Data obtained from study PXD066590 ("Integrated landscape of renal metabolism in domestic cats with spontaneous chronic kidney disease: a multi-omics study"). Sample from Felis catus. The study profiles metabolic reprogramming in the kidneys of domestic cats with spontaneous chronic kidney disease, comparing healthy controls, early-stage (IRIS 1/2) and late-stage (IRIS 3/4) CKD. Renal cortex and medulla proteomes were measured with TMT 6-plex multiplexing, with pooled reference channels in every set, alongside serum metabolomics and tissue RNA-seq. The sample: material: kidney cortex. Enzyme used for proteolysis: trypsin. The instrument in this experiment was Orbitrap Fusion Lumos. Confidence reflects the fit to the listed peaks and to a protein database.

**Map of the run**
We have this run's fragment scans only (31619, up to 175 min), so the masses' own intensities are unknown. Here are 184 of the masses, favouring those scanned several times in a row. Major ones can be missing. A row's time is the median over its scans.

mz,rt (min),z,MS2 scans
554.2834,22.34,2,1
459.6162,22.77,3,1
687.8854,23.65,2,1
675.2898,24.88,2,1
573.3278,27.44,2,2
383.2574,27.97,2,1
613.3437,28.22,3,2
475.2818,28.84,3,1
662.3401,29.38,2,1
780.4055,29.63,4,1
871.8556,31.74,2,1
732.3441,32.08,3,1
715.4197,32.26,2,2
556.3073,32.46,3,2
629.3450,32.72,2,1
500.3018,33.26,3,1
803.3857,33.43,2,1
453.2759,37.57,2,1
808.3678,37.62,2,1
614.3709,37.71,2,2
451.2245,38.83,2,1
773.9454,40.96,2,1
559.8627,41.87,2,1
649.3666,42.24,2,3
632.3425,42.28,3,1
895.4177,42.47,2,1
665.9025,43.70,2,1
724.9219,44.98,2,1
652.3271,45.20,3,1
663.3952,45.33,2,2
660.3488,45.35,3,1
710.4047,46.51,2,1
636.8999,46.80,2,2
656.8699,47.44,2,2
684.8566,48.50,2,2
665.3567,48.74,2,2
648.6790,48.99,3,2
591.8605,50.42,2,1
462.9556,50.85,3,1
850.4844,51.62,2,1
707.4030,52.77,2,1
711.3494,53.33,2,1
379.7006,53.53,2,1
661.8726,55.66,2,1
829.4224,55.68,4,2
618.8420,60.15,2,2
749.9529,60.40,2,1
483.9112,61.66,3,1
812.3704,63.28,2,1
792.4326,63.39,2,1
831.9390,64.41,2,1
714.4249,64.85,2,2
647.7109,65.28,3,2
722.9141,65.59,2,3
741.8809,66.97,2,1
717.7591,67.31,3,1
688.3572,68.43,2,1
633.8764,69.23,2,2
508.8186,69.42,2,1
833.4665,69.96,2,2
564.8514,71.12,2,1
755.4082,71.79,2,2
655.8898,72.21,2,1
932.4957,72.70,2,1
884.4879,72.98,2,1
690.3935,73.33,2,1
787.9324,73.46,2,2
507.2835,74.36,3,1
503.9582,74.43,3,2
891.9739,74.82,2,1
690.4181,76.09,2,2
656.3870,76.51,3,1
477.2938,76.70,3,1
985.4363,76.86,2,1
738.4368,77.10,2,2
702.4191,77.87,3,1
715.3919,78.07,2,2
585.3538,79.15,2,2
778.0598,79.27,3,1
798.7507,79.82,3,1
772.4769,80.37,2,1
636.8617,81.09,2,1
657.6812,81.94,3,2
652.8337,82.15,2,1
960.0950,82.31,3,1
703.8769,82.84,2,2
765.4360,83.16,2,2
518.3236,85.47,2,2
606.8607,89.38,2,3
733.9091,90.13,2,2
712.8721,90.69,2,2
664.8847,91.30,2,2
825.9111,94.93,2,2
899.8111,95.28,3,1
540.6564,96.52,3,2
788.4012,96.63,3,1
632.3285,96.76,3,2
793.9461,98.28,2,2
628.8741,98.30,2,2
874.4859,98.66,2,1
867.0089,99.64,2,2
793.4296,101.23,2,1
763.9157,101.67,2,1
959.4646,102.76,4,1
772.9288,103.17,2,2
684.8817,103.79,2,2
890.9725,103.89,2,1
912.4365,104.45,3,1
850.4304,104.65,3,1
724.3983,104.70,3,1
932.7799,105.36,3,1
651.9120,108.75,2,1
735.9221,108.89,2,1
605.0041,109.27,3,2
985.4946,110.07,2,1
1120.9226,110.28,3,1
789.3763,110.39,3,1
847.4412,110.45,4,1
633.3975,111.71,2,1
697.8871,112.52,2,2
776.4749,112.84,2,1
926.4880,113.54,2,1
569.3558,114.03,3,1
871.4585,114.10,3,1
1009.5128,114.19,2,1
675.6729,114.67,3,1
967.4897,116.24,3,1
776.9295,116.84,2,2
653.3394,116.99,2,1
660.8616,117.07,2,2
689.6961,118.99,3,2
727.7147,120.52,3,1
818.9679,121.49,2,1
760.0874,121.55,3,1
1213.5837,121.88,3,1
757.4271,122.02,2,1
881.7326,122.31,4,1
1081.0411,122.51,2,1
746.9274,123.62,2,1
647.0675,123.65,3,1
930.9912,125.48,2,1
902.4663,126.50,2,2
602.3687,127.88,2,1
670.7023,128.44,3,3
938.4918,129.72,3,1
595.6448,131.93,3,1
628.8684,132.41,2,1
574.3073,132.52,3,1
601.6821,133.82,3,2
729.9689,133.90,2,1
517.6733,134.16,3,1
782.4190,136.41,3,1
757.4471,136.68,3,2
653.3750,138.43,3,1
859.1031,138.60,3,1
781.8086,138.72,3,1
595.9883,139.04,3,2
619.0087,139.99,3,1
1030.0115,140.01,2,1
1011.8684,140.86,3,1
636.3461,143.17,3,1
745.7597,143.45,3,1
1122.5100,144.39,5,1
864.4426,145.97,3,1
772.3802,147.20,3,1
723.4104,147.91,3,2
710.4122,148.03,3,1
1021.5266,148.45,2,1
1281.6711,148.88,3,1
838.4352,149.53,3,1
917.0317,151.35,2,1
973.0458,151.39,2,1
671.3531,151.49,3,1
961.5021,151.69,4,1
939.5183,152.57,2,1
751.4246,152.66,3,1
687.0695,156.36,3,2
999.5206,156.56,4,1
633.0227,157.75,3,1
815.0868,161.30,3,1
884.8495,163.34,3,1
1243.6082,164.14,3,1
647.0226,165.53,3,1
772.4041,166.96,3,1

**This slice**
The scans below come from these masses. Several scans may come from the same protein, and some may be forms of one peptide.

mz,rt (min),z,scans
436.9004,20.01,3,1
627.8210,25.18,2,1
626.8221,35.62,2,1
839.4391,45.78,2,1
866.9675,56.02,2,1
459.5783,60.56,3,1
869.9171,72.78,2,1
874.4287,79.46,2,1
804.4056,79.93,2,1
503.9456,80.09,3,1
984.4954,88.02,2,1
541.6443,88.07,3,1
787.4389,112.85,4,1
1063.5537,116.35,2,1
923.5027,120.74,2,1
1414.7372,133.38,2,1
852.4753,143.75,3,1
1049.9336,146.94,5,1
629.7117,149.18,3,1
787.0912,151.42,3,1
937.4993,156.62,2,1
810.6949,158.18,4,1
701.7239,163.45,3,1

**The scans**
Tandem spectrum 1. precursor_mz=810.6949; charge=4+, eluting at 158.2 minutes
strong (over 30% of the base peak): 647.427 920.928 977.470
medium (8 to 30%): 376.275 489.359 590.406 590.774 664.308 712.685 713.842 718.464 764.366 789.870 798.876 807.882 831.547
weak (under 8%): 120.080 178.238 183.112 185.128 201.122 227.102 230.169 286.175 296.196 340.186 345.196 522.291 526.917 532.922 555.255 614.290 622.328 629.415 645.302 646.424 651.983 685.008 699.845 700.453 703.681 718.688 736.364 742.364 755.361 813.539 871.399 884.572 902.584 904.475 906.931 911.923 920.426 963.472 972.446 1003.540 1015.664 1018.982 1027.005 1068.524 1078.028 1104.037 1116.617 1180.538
Candidate: unknown

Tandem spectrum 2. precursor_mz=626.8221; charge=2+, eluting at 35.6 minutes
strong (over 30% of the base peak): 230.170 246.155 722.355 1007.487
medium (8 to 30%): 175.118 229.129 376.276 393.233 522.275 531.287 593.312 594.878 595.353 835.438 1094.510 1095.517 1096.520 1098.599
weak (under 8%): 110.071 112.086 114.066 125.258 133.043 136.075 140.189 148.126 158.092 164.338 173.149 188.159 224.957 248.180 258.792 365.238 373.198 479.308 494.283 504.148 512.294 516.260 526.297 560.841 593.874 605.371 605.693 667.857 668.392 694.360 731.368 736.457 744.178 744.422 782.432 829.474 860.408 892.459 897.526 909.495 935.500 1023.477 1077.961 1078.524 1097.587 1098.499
Candidate: (tmt)-YEAELGDAR 0.99
Protein: Lamin A/C (LMNA, A0ABI7X8J7)
Matched peaks: 246.16 [y2], 1007.49 [b7], 230.17 [whole tag], 722.36 [b4], 175.12 [y1], 522.28 [b2], 835.44 [b5], 229.13 [y2-NH3], 593.31 [b3], 531.29 [y5], 393.23 [b1], 158.09 [y1-NH3], 892.46 [b6], 731.37 [y7], 860.41 [y8], 365.24 [a1], 494.28 [a2], 694.36 [a4], 1078.52 [b8], 112.09 [Imm-R-NH3], 136.08 [Imm-Y]

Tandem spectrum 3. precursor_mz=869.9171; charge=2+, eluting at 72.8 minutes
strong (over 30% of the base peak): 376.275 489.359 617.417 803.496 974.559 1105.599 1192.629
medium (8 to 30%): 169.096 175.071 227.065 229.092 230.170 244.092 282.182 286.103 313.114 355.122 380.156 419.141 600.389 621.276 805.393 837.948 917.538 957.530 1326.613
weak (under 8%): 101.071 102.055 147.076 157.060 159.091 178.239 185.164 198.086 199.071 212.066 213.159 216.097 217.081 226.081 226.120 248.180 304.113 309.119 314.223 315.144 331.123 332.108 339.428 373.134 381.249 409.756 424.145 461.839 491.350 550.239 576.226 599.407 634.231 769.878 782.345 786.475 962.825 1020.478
Candidate: SSEDQSMGNWQIK(tmt) 0.99
Protein: Lamin A/C (LMNA, A0ABI7X8J7)
Matched peaks: 376.28 [y1], 489.36 [y2], 974.56 [y6], 617.42 [y3], 803.50 [y4], 1105.60 [y7], 1192.63 [y8], 230.17 [whole tag], 917.54 [y5], 286.10 [b3-H2O], 419.14 [b4], 244.09 [int. DQ], 957.53 [y6-NH3], 600.39 [y3-NH3], 355.12 [int. EDQ-H2O], 175.07 [b2], 313.11 [int. DQS-H2O], 331.12 [int. DQS], 217.08 [int. SE], 634.23 [b6], 102.06 [Imm-E], 304.11 [b3], 332.11 [int. SED], 199.07 [int. SE-H2O], 373.13 [int. EDQ], 599.41 [y3-H2O], 101.07 [Imm-Q], 159.09 [Imm-W], 315.14 [int. WQ], 216.10 [int. QS], 147.08 [a2], 198.09 [int. QS-H2O], 786.48 [y4-NH3], 157.06 [b2-H2O]

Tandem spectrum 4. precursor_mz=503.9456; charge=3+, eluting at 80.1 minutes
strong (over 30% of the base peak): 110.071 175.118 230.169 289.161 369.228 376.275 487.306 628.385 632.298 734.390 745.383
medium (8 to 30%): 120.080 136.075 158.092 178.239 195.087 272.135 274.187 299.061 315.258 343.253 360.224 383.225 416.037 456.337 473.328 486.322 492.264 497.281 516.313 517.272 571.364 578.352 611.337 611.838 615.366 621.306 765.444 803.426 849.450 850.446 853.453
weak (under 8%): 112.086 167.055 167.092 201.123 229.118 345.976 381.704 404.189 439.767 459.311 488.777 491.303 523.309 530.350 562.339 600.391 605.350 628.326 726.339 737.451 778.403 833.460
Candidate: (tmt)-IIN(deam)GHIDLDNR 0.99
Protein: E3 UFM1-protein ligase 1 (UFL1, A0ABI7WWD3)
Matched peaks: 628.39 [b4], 110.07 [Imm-H], 289.16 [y2], 632.30 [y5], 745.38 [y6], 175.12 [y1], 230.17 [whole tag], 383.23 [b5++], 517.27 [y4], 343.25 [b1], 571.36 [b3], 497.28 [b7++], 456.34 [b2], 765.44 [b5], 315.26 [a1], 272.14 [y2-NH3], 611.84 [b9++ isotope], 195.09 [int. GH], 611.34 [b9++], 158.09 [y1-NH3], 600.39 [a4], 167.09 [int. GH-CO], 201.12 [int. IN(deam)-CO], 404.19 [y3], 112.09 [Imm-R-NH3], 229.12 [int. IN(deam)], 439.77 [b6++], 737.45 [a5]

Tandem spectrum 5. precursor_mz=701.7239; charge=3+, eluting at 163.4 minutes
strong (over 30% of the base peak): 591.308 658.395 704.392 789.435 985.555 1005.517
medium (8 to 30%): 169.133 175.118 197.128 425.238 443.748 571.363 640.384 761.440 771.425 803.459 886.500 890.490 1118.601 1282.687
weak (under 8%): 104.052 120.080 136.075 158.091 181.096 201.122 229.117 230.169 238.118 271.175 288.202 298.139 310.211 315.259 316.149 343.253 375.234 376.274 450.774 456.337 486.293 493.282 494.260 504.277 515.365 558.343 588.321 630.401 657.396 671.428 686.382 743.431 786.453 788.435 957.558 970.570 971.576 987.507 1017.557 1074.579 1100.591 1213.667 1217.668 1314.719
Candidate: (tmt)-LLDSMPVLDSVLSESLR 0.99
Protein: Prostacyclin synthase (PTGIS, A0ABI7XVQ9)
Matched peaks: 789.44 [b5], 704.39 [y6], 658.40 [b4], 985.56 [b7], 1005.52 [y9], 591.31 [y5], 1118.60 [y10], 890.49 [y8], 571.36 [b3], 169.13 [int. PV-CO], 761.44 [a5], 771.43 [b5-H2O], 803.46 [y7], 197.13 [int. PV], 425.24 [int. PVLD], 1282.69 [b10-H2O], 640.38 [b4-H2O], 175.12 [y1], 375.23 [y3], 104.05 [Imm-M], 504.28 [y4], 343.25 [b1], 298.14 [int. LDS-H2O], 230.17 [whole tag], 1314.72 [y12], 957.56 [a7], 1217.67 [y11], 201.12 [int. LS], 1100.59 [y10-H2O], 229.12 [int. LD], 987.51 [y9-H2O], 456.34 [b2], 494.26 [y9-H2O++], 310.21 [int. PVL], 630.40 [a4], 1213.67 [b9], 316.15 [int. LDS], 271.18 [y2-NH3], 315.26 [a1], 288.20 [y2], 686.38 [y6-H2O], 158.09 [y1-NH3]

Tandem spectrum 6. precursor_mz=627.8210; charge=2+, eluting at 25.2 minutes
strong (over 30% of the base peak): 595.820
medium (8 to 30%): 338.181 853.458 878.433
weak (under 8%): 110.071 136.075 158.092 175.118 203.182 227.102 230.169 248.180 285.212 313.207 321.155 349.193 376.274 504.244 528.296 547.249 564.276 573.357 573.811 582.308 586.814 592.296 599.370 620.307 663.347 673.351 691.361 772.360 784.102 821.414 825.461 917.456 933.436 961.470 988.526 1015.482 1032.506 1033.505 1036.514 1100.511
Candidate: (tmt)-M(ox)GGTVPEYR 0.99
Protein: Glycine N-acyltransferase-like protein (GLYAT, A0ABI7YFY7)
Matched peaks: 595.82 [precursor-CH4SO++], 338.18 [y2], 853.46 [b7-CH4SO], 878.43 [y8], 230.17 [whole tag], 547.25 [y4-NH3], 175.12 [y1], 528.30 [b4-CH4SO], 564.28 [y4], 136.08 [Imm-Y], 691.36 [b5], 663.35 [y5], 321.16 [y2-NH3], 917.46 [b7], 821.41 [y7], 592.30 [b4], 158.09 [y1-NH3], 673.35 [b5-H2O]

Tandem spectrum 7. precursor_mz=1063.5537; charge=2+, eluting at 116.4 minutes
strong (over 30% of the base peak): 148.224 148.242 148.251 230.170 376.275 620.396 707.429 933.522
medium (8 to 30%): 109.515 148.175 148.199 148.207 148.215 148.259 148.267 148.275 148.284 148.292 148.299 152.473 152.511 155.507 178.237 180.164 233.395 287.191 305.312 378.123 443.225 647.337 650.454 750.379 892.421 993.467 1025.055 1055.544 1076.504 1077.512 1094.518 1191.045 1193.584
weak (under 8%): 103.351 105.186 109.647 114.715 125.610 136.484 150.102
Candidate: (tmt)-GISC(cam)MNTTVPESPFK(tmt) 0.99
Protein: inorganic diphosphatase (PPA1, A0ABI7YW96)
Matched peaks: 933.52 [y6], 230.17 [whole tag], 376.28 [y1], 620.40 [y3], 707.43 [y4], 1094.52 [b8], 1193.58 [b9], 1076.50 [b8-H2O], 287.19 [b1], 993.47 [b7], 892.42 [b6], 647.34 [b4]

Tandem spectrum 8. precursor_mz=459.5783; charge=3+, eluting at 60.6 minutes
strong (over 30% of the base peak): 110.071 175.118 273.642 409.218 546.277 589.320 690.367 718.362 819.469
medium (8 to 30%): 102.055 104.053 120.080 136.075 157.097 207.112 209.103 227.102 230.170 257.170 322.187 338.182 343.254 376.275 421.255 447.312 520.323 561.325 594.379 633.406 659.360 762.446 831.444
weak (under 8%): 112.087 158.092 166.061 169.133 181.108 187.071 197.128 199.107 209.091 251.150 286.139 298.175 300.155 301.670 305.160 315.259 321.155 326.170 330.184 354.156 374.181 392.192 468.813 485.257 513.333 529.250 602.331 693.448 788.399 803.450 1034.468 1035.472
Candidate: (tmt)-LDMEIHAYR 0.99
Protein: Lamin A/C (LMNA, A0ABI7X8J7)
Matched peaks: 718.36 [b4], 409.22 [y3], 110.07 [Imm-H], 546.28 [y4], 273.64 [y4++], 589.32 [b3], 175.12 [y1], 690.37 [a4], 230.17 [whole tag], 338.18 [y2], 209.10 [int. HA], 102.06 [Imm-E], 831.44 [b5], 659.36 [y5], 343.25 [b1], 104.05 [Imm-M], 561.33 [a3], 136.08 [Imm-Y], 322.19 [int. IHA], 158.09 [y1-NH3], 529.25 [y4-NH3], 181.11 [int. HA-CO], 321.16 [y2-NH3], 315.26 [a1], 803.45 [a5], 788.40 [y6], 251.15 [int. IH], 392.19 [y3-NH3], 330.18 [y5++], 112.09 [Imm-R-NH3], 1034.47 [y8]

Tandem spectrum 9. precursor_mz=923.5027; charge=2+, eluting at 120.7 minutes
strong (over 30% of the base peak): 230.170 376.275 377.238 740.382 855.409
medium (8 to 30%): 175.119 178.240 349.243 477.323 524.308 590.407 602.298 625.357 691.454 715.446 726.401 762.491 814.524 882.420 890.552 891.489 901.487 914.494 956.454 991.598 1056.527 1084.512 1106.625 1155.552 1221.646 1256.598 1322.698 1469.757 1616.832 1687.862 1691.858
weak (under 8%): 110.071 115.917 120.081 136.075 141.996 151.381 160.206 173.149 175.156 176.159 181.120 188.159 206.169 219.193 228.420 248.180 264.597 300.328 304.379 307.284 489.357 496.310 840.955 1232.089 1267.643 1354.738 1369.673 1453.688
Candidate: (tmt)-FFTDDTQATLTK(tmt) 0.99
Protein: E3 UFM1-protein ligase 1 (UFL1, A0ABI7WWD3)
Matched peaks: 230.17 [whole tag], 855.41 [b5], 740.38 [b4], 376.28 [y1], 377.24 [b1], 477.32 [y2], 524.31 [b2], 1084.51 [b7], 691.45 [y4], 991.60 [y7], 1106.63 [y8], 1155.55 [b8], 1256.60 [b9], 590.41 [y3], 914.49 [precursor-H2O++], 1322.70 [y10], 762.49 [y5], 349.24 [a1], 956.45 [b6], 890.55 [y6], 1469.76 [y11], 625.36 [b3], 1221.65 [y9], 1369.67 [b10], 120.08 [Imm-F]

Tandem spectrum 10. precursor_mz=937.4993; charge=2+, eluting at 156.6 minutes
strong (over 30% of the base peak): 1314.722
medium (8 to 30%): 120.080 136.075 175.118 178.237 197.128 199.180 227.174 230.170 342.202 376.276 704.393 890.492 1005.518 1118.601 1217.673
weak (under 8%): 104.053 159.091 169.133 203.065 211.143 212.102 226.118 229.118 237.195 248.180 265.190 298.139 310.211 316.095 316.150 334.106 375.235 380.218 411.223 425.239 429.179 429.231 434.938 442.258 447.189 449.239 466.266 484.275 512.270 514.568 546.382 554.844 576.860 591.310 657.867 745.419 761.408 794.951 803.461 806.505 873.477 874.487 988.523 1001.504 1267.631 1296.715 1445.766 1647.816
Relative to scan 5, this peptide measures about 229.17 Da lighter. Recurring here: scan 5's y5, y6, y7, y8, y9, y10, y11 and y12. Moved by the same mass: that scan's b2 to 227.17, b3 to 342.20, b4 to 429.23.
Candidate: LLDSMPVLDSVLSESLR 0.99
Protein: Prostacyclin synthase (PTGIS, A0ABI7XVQ9)
Matched peaks: 1314.72 [y12], 1118.60 [y10], 890.49 [y8], 1005.52 [y9], 227.17 [b2], 199.18 [a2], 175.12 [y1], 197.13 [int. PV], 342.20 [b3], 704.39 [y6], 1217.67 [y11], 1445.77 [y13], 375.24 [y3], 1296.72 [y12-H2O], 316.15 [int. LDS], 298.14 [int. LDS-H2O], 411.22 [b4-H2O], 169.13 [int. PV-CO], 316.10 [int. DSM-H2O], 657.87 [y12++], 334.11 [int. DSM], 429.23 [b4], 591.31 [y5], 425.24 [int. PVLD], 1647.82 [y15], 803.46 [y7], 104.05 [Imm-M], 447.19 [int. LDSM], 203.07 [int. DS], 229.12 [int. LD], 512.27 [int. PVLDS], 310.21 [int. PVL]

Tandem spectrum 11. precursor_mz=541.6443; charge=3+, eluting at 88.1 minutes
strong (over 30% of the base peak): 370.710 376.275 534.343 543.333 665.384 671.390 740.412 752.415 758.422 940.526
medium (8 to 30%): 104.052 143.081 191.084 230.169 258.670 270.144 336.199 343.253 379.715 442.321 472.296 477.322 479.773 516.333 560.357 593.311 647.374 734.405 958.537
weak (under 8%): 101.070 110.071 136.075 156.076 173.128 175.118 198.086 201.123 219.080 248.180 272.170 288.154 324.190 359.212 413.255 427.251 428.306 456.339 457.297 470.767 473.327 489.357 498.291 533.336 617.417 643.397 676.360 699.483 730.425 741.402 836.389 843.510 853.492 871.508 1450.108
Candidate: (tmt)-ELAQSLSMGTK(tmt) 0.99
Protein: Saccharopine dehydrogenase (NAD(+), L-glutamate-forming) (AASS, A0ABI7W0N0)
Matched peaks: 534.34 [y3], 758.42 [b5], 671.39 [b4], 752.42 [y5], 740.41 [b5-H2O], 543.33 [b3], 376.28 [y1], 665.38 [y4], 940.53 [b7-H2O], 477.32 [y2], 472.30 [b2], 230.17 [whole tag], 516.33 [y3-H2O], 734.41 [y5-H2O], 958.54 [b7], 104.05 [Imm-M], 647.37 [y4-H2O], 258.67 [y3-H2O++], 191.08 [int. SM-CO], 270.14 [int. SLS-H2O], 101.07 [Imm-Q], 741.40 [b5-NH3], 871.51 [b6], 730.43 [a5], 173.13 [int. SL-CO], 853.49 [b6-H2O], 359.21 [b1], 201.12 [int. SL], 288.15 [int. SLS], 219.08 [int. SM], 643.40 [a4], 324.19 [y4-H2O++], 843.51 [a6]

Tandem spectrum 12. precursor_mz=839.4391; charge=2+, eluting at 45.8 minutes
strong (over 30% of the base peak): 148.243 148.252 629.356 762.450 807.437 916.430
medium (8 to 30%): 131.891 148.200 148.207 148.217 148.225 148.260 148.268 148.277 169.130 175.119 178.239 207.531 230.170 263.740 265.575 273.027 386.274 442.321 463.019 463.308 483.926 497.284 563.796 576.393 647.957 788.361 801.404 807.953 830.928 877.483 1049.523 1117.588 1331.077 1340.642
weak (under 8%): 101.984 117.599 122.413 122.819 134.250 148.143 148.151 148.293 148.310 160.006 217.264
Candidate: (tmt)-RQN(deam)GDDPLLTYR 0.98
Protein: Lamin A/C (LMNA, A0ABI7X8J7)
Matched peaks: 762.45 [y6], 916.43 [b6], 629.36 [b3], 230.17 [whole tag], 830.93 [precursor-NH3++], 175.12 [y1], 877.48 [y7], 1049.52 [y9], 801.40 [b5], 386.27 [b1]

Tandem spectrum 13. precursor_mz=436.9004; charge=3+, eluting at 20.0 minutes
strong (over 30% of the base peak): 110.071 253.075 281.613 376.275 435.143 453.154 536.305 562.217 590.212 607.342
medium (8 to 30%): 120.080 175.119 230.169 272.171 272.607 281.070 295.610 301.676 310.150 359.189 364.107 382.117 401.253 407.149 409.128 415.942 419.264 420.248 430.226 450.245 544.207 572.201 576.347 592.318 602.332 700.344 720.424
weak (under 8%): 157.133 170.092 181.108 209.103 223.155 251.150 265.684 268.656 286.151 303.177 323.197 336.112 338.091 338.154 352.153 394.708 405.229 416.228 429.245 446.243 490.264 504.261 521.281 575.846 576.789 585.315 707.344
Candidate: (tmt)-RTDDAAFQR 0.90
Protein: Protein S100 (S100A4, A0ABI7WR36)
Matched peaks: 230.17 [whole tag], 359.19 [b4++], 301.68 [b3++], 175.12 [y1], 120.08 [Imm-F], 592.32 [y5], 430.23 [b6++], 700.34 [b4-NH3], 450.25 [y3], 521.28 [y4], 707.34 [y6], 394.71 [b5++], 585.32 [b3-NH3], 504.26 [y4-NH3], 286.15 [y2-NH3], 303.18 [y2]

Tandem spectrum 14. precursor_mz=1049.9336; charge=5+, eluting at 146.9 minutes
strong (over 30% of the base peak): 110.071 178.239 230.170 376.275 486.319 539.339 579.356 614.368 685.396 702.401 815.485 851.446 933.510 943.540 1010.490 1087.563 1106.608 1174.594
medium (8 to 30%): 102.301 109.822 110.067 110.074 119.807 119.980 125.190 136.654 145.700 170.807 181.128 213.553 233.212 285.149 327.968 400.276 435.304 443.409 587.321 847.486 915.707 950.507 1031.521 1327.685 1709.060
Candidate: (tmt)-AVVDK(tmt)WPDFTTVVIRPQEQEMTDDFDHYTNTYQIYYK(tmt) at M+2 0.90
Protein: Glycine N-acyltransferase-like protein (GLYAT, A0ABI7YFY7)
Matched peaks: 685.40 [b8++], 110.07 [Imm-H], 702.40 [y3], 1174.59 [b26+++], 230.17 [whole tag], 815.49 [y4], 579.36 [b6++], 376.28 [y1], 539.34 [y2], 486.32 [b5++], 1106.61 [y6], 943.54 [y5], 614.37 [b4], 847.49 [b18+++], 400.28 [b2]

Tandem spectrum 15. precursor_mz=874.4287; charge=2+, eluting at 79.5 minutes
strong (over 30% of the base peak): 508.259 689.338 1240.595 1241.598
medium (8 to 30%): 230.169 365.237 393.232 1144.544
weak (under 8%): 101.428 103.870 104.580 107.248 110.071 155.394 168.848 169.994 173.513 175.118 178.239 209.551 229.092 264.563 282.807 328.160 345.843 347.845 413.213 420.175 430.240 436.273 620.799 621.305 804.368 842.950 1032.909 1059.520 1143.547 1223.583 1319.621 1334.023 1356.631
Candidate: (tmt)-YDPPLEDGAMPSAR 0.99
Protein: F-actin-capping protein subunit beta (CAPZB, A0ABI7ZEQ1)
Matched peaks: 508.26 [b2], 1240.60 [y12], 689.34 [y7], 230.17 [whole tag], 393.23 [b1], 365.24 [a1], 413.21 [y4-NH3], 1223.58 [y12-NH3], 175.12 [y1], 1143.55 [y11], 1059.52 [b7], 430.24 [y4], 621.31 [y12++ isotope], 620.80 [y12++], 804.37 [y8]

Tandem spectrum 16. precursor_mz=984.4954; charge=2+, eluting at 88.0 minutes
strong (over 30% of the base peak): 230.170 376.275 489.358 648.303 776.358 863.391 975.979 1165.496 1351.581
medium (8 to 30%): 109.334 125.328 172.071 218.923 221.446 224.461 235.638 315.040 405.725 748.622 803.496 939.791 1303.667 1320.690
Against scan 3, this peptide measures about 229.16 Da heavier. Recurring here: that scan's y1, y2 and y4. Shifted by that mass: that scan's b4 to 648.30, b6 to 863.39.
Candidate: (tmt)-SSEDQSMGNWQIK(tmt) 0.99
Protein: Lamin A/C (LMNA, A0ABI7X8J7)
Matched peaks: 230.17 [whole tag], 648.30 [b4], 489.36 [y2], 376.28 [y1], 1165.50 [b9], 776.36 [b5], 975.98 [precursor-NH3++], 863.39 [b6], 1351.58 [b10], 1303.67 [y9-NH3], 803.50 [y4], 1320.69 [y9], 172.07 [int. GN]

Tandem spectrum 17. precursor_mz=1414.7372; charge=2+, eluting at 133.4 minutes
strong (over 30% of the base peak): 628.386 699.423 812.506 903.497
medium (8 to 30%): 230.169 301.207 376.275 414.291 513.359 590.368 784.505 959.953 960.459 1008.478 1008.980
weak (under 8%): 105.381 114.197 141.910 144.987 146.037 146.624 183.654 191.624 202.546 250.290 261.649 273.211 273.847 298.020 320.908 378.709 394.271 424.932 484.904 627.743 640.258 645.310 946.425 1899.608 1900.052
Candidate: (tmt)-AIVDALPPPC(cam)ESAC(cam)TIPTDVDK(tmt) at M+1 0.90
Protein: inorganic diphosphatase (PPA1, A0ABI7YW96)
Matched peaks: 699.42 [b5], 628.39 [b4], 812.51 [b6], 903.50 [y6], 376.28 [y1], 1008.98 [y16++ isotope], 301.21 [b1], 414.29 [b2], 960.46 [y15++ isotope], 230.17 [whole tag], 590.37 [y3], 1008.48 [y16++], 513.36 [b3], 959.95 [y15++], 273.21 [a1]

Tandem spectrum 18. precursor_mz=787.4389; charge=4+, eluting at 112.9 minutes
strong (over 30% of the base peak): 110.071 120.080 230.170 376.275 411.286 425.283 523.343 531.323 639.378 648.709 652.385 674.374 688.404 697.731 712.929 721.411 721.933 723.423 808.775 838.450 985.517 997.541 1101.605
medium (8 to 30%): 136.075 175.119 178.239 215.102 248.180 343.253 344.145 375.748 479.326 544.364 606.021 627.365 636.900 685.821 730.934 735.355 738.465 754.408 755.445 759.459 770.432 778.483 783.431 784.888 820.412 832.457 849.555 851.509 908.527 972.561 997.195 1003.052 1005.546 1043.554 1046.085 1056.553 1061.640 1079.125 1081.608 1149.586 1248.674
Candidate: (tmt)-YK(tmt)VPDGK(tmt)PENQFAFN(deam)AEFK(tmt) 0.99
Protein: inorganic diphosphatase (PPA1, A0ABI7YW96)
Matched peaks: 721.41 [b13+++], 531.32 [b5++], 376.28 [y1], 230.17 [whole tag], 838.45 [y5], 723.42 [y4], 523.34 [y2], 648.71 [b11+++], 697.73 [b12+++], 985.52 [y6], 652.39 [y3], 425.28 [b3++], 120.08 [Imm-F], 808.78 [b15+++], 1056.55 [y7], 1043.55 [y14++], 972.56 [b11++], 849.56 [b3], 1081.61 [b13++], 738.47 [b7++], 832.46 [b16+++], 770.43 [b14+++], 375.75 [b2++], 606.02 [b10+++], 136.08 [Imm-Y], 1149.59 [y16++], 627.37 [int. PDGK(tmt)], 908.53 [b10++], 1046.09 [b12++], 1061.64 [b5], 851.51 [b9++]

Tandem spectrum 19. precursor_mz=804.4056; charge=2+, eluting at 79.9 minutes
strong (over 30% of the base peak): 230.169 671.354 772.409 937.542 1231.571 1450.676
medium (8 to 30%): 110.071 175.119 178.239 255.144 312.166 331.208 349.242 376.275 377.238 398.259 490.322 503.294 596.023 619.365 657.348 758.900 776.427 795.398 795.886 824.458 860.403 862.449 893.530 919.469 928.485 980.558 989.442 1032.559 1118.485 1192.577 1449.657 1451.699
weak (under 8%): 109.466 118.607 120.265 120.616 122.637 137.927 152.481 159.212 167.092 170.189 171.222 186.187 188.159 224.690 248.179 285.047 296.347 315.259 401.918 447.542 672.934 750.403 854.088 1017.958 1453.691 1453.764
Candidate: (tmt)-FLEENGIC(cam)SGPR 0.99
Protein: PNPLA domain-containing protein (MMP23B, A0ABI7YDC0)
Matched peaks: 230.17 [whole tag], 1231.57 [y11], 919.47 [b6], 377.24 [b1], 1032.56 [b7], 619.37 [b3], 989.44 [y9], 175.12 [y1], 795.40 [precursor-H2O++], 1118.49 [y10], 860.40 [y8], 490.32 [b2], 255.14 [y2-NH3], 349.24 [a1], 862.45 [b5], 795.89 [precursor-NH3++], 1192.58 [b8], 312.17 [y3-NH3]

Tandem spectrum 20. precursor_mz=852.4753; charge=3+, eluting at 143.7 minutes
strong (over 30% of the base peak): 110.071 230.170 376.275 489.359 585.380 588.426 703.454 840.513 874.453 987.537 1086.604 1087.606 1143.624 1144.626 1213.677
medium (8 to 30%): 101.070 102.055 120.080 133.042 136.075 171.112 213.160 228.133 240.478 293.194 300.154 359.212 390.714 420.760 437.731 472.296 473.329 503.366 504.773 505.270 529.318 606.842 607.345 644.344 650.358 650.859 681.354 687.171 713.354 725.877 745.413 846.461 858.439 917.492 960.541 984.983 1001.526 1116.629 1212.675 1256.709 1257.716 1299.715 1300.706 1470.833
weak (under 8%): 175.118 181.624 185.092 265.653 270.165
Candidate: (tmt)-ELLC(cam)ELVGISPSSTHDVLK(tmt) 0.99
Protein: Saccharopine dehydrogenase (NAD(+), L-glutamate-forming) (AASS, A0ABI7W0N0)
Matched peaks: 874.45 [b5], 376.28 [y1], 230.17 [whole tag], 703.45 [y4], 1144.63 [b8 isotope], 987.54 [b6], 110.07 [Imm-H], 1143.62 [b8], 588.43 [y3], 489.36 [y2], 1087.61 [b7 isotope], 1086.60 [b7], 1213.68 [y9 isotope], 585.38 [b3], 840.51 [y5], 1212.68 [y9], 472.30 [b2], 420.76 [y5++], 745.41 [b4], 1299.72 [y10], 359.21 [b1], 606.84 [y9++], 133.04 [Imm-C(cam)], 1257.72 [b9 isotope], 1256.71 [b9], 650.36 [y10++], 846.46 [a5], 171.11 [int. GI], 213.16 [int. LV], 102.06 [Imm-E], 185.09 [int. SP]

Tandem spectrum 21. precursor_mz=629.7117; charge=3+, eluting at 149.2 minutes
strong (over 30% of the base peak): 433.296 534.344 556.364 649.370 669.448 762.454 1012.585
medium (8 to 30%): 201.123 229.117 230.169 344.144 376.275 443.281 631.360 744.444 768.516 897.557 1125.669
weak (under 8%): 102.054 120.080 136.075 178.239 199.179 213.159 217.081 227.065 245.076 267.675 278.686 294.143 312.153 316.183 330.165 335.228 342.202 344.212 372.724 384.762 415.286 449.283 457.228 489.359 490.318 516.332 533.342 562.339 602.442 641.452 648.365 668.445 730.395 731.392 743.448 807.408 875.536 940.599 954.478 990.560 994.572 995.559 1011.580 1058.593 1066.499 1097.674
Candidate: (tmt)-NVLIVEDIIDTGK(tmt) 0.99
Protein: Hypoxanthine phosphoribosyltransferase (HPRT1, A0ABI7W531)
Matched peaks: 1012.59 [b7], 669.45 [b4], 649.37 [y4], 556.36 [b3], 433.30 [y2], 534.34 [y3], 762.45 [y5], 768.52 [b5], 443.28 [b2], 376.28 [y1], 631.36 [y4-H2O], 230.17 [whole tag], 344.14 [int. VED], 229.12 [int. VE], 1125.67 [b8], 744.44 [y5-H2O], 897.56 [b6], 201.12 [int. VE-CO], 245.08 [int. ED], 344.21 [b1], 415.29 [a2], 227.07 [int. ED-H2O], 457.23 [int. IVED], 316.18 [y4-H2O++], 102.05 [Imm-E], 1097.67 [a8], 217.08 [int. DT], 641.45 [a4], 875.54 [y6], 342.20 [int. IVE], 516.33 [y3-H2O], 372.72 [y5-H2O++], 990.56 [y7], 995.56 [b7-NH3], 994.57 [b7-H2O], 330.17 [int. IDT], 213.16 [int. VL], 267.68 [y3++], 312.15 [int. IDT-H2O]

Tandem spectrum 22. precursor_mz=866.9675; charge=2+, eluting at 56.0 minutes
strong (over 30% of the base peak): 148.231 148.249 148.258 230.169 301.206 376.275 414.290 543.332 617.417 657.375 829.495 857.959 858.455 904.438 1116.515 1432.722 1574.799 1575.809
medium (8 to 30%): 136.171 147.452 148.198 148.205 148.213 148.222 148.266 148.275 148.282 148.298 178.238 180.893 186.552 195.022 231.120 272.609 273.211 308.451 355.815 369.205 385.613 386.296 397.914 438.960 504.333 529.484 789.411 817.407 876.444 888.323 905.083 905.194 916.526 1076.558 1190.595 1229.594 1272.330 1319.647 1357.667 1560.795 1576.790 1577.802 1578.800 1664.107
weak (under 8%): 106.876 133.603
Candidate: (tmt)-ALENC(cam)SPDLQK(tmt) 0.99
Protein: Carbonyl reductase (NADPH) (CBR3, A0ABI8AHP1)
Matched peaks: 230.17 [whole tag], 301.21 [b1], 829.50 [y5], 1116.52 [b8], 858.46 [precursor-NH3++], 376.28 [y1], 617.42 [y3], 904.44 [b6], 543.33 [b3], 857.96 [precursor-H2O++], 1432.72 [y10], 414.29 [b2], 657.38 [b4], 916.53 [y6], 1229.59 [b9], 789.41 [a5], 1190.60 [y8], 1076.56 [y7], 1357.67 [b10], 504.33 [y2], 817.41 [b5], 273.21 [a1], 1319.65 [y9], 876.44 [a6], 386.30 [a2]

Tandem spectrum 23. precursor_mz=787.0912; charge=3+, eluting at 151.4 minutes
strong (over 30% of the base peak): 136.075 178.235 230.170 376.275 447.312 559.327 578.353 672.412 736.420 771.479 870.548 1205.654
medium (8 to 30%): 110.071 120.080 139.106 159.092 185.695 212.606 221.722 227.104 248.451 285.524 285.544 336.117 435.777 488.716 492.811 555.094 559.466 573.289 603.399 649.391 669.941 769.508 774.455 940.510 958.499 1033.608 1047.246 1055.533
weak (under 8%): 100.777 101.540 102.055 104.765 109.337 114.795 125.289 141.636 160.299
Candidate: (tmt)-TIDLVVYGDVN(deam)GFSAMAK(tmt) 0.90
Protein: Saccharopine dehydrogenase (NAD(+), L-glutamate-forming) (AASS, A0ABI7W0N0)
Matched peaks: 771.48 [b5], 376.28 [y1], 870.55 [b6], 230.17 [whole tag], 672.41 [b4], 559.33 [b3], 447.31 [y2], 736.42 [y5], 136.08 [Imm-Y], 1205.65 [b9], 578.35 [y3], 120.08 [Imm-F], 649.39 [y4], 1055.53 [y8], 940.51 [y7], 336.12 [int. YGD], 1033.61 [b7]

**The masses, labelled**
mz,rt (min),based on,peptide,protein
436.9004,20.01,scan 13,(tmt)-RTDDAAFQR,S100A4
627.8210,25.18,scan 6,(tmt)-M(ox)GGTVPEYR,GLYAT
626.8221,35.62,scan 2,(tmt)-YEAELGDAR,LMNA
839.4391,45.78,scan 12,(tmt)-RQN(deam)GDDPLLTYR,LMNA
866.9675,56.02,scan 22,(tmt)-ALENC(cam)SPDLQK(tmt),CBR3
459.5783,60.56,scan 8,(tmt)-LDMEIHAYR,LMNA
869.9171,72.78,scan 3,SSEDQSMGNWQIK(tmt),LMNA
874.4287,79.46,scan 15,(tmt)-YDPPLEDGAMPSAR,CAPZB
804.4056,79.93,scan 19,(tmt)-FLEENGIC(cam)SGPR,MMP23B
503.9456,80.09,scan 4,(tmt)-IIN(deam)GHIDLDNR,UFL1
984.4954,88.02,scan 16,(tmt)-SSEDQSMGNWQIK(tmt),LMNA
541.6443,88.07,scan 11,(tmt)-ELAQSLSMGTK(tmt),AASS
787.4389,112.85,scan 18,(tmt)-YK(tmt)VPDGK(tmt)PENQFAFN(deam)AEFK(tmt),PPA1
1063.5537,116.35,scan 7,(tmt)-GISC(cam)MNTTVPESPFK(tmt),PPA1
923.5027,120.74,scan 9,(tmt)-FFTDDTQATLTK(tmt),UFL1
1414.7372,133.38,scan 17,(tmt)-AIVDALPPPC(cam)ESAC(cam)TIPTDVDK(tmt) at M+1,PPA1
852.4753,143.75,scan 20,(tmt)-ELLC(cam)ELVGISPSSTHDVLK(tmt),AASS
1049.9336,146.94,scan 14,(tmt)-AVVDK(tmt)WPDFTTVVIRPQEQEMTDDFDHYTNTYQIYYK(tmt) at M+2,GLYAT
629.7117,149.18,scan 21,(tmt)-NVLIVEDIIDTGK(tmt),HPRT1
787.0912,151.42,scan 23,(tmt)-TIDLVVYGDVN(deam)GFSAMAK(tmt),AASS
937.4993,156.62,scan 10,LLDSMPVLDSVLSESLR,PTGIS
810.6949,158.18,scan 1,unknown,-
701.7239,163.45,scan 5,(tmt)-LLDSMPVLDSVLSESLR,PTGIS

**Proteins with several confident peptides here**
- Scans 2, 3, 8, 12 and 16: 4 peptides of Lamin A/C (LMNA, A0ABI7X8J7). These scans cover residues 81-89, 369-377 and 458-482 of its 634 residues.
- Scans 4 and 9: 2 peptides of E3 UFM1-protein ligase 1 (UFL1, A0ABI7WWD3). These scans cover residues 164-174 and 558-569 of its 792 residues.
- Scans 6 and 14: 2 peptides of Glycine N-acyltransferase-like protein (GLYAT, A0ABI7YFY7). These scans cover residues 44-80 and 229-237 of its 295 residues.
- Scans 7, 17 and 18: 3 peptides of inorganic diphosphatase (PPA1, A0ABI7YW96). These scans cover residues 193-211, 239-253 and 261-282 of its 289 residues.
- Scans 11, 20 and 23: 3 peptides of Saccharopine dehydrogenase (NAD(+), L-glutamate-forming) (AASS, A0ABI7W0N0). These scans cover residues 543-553, 835-853 and 928-945 of its 999 residues.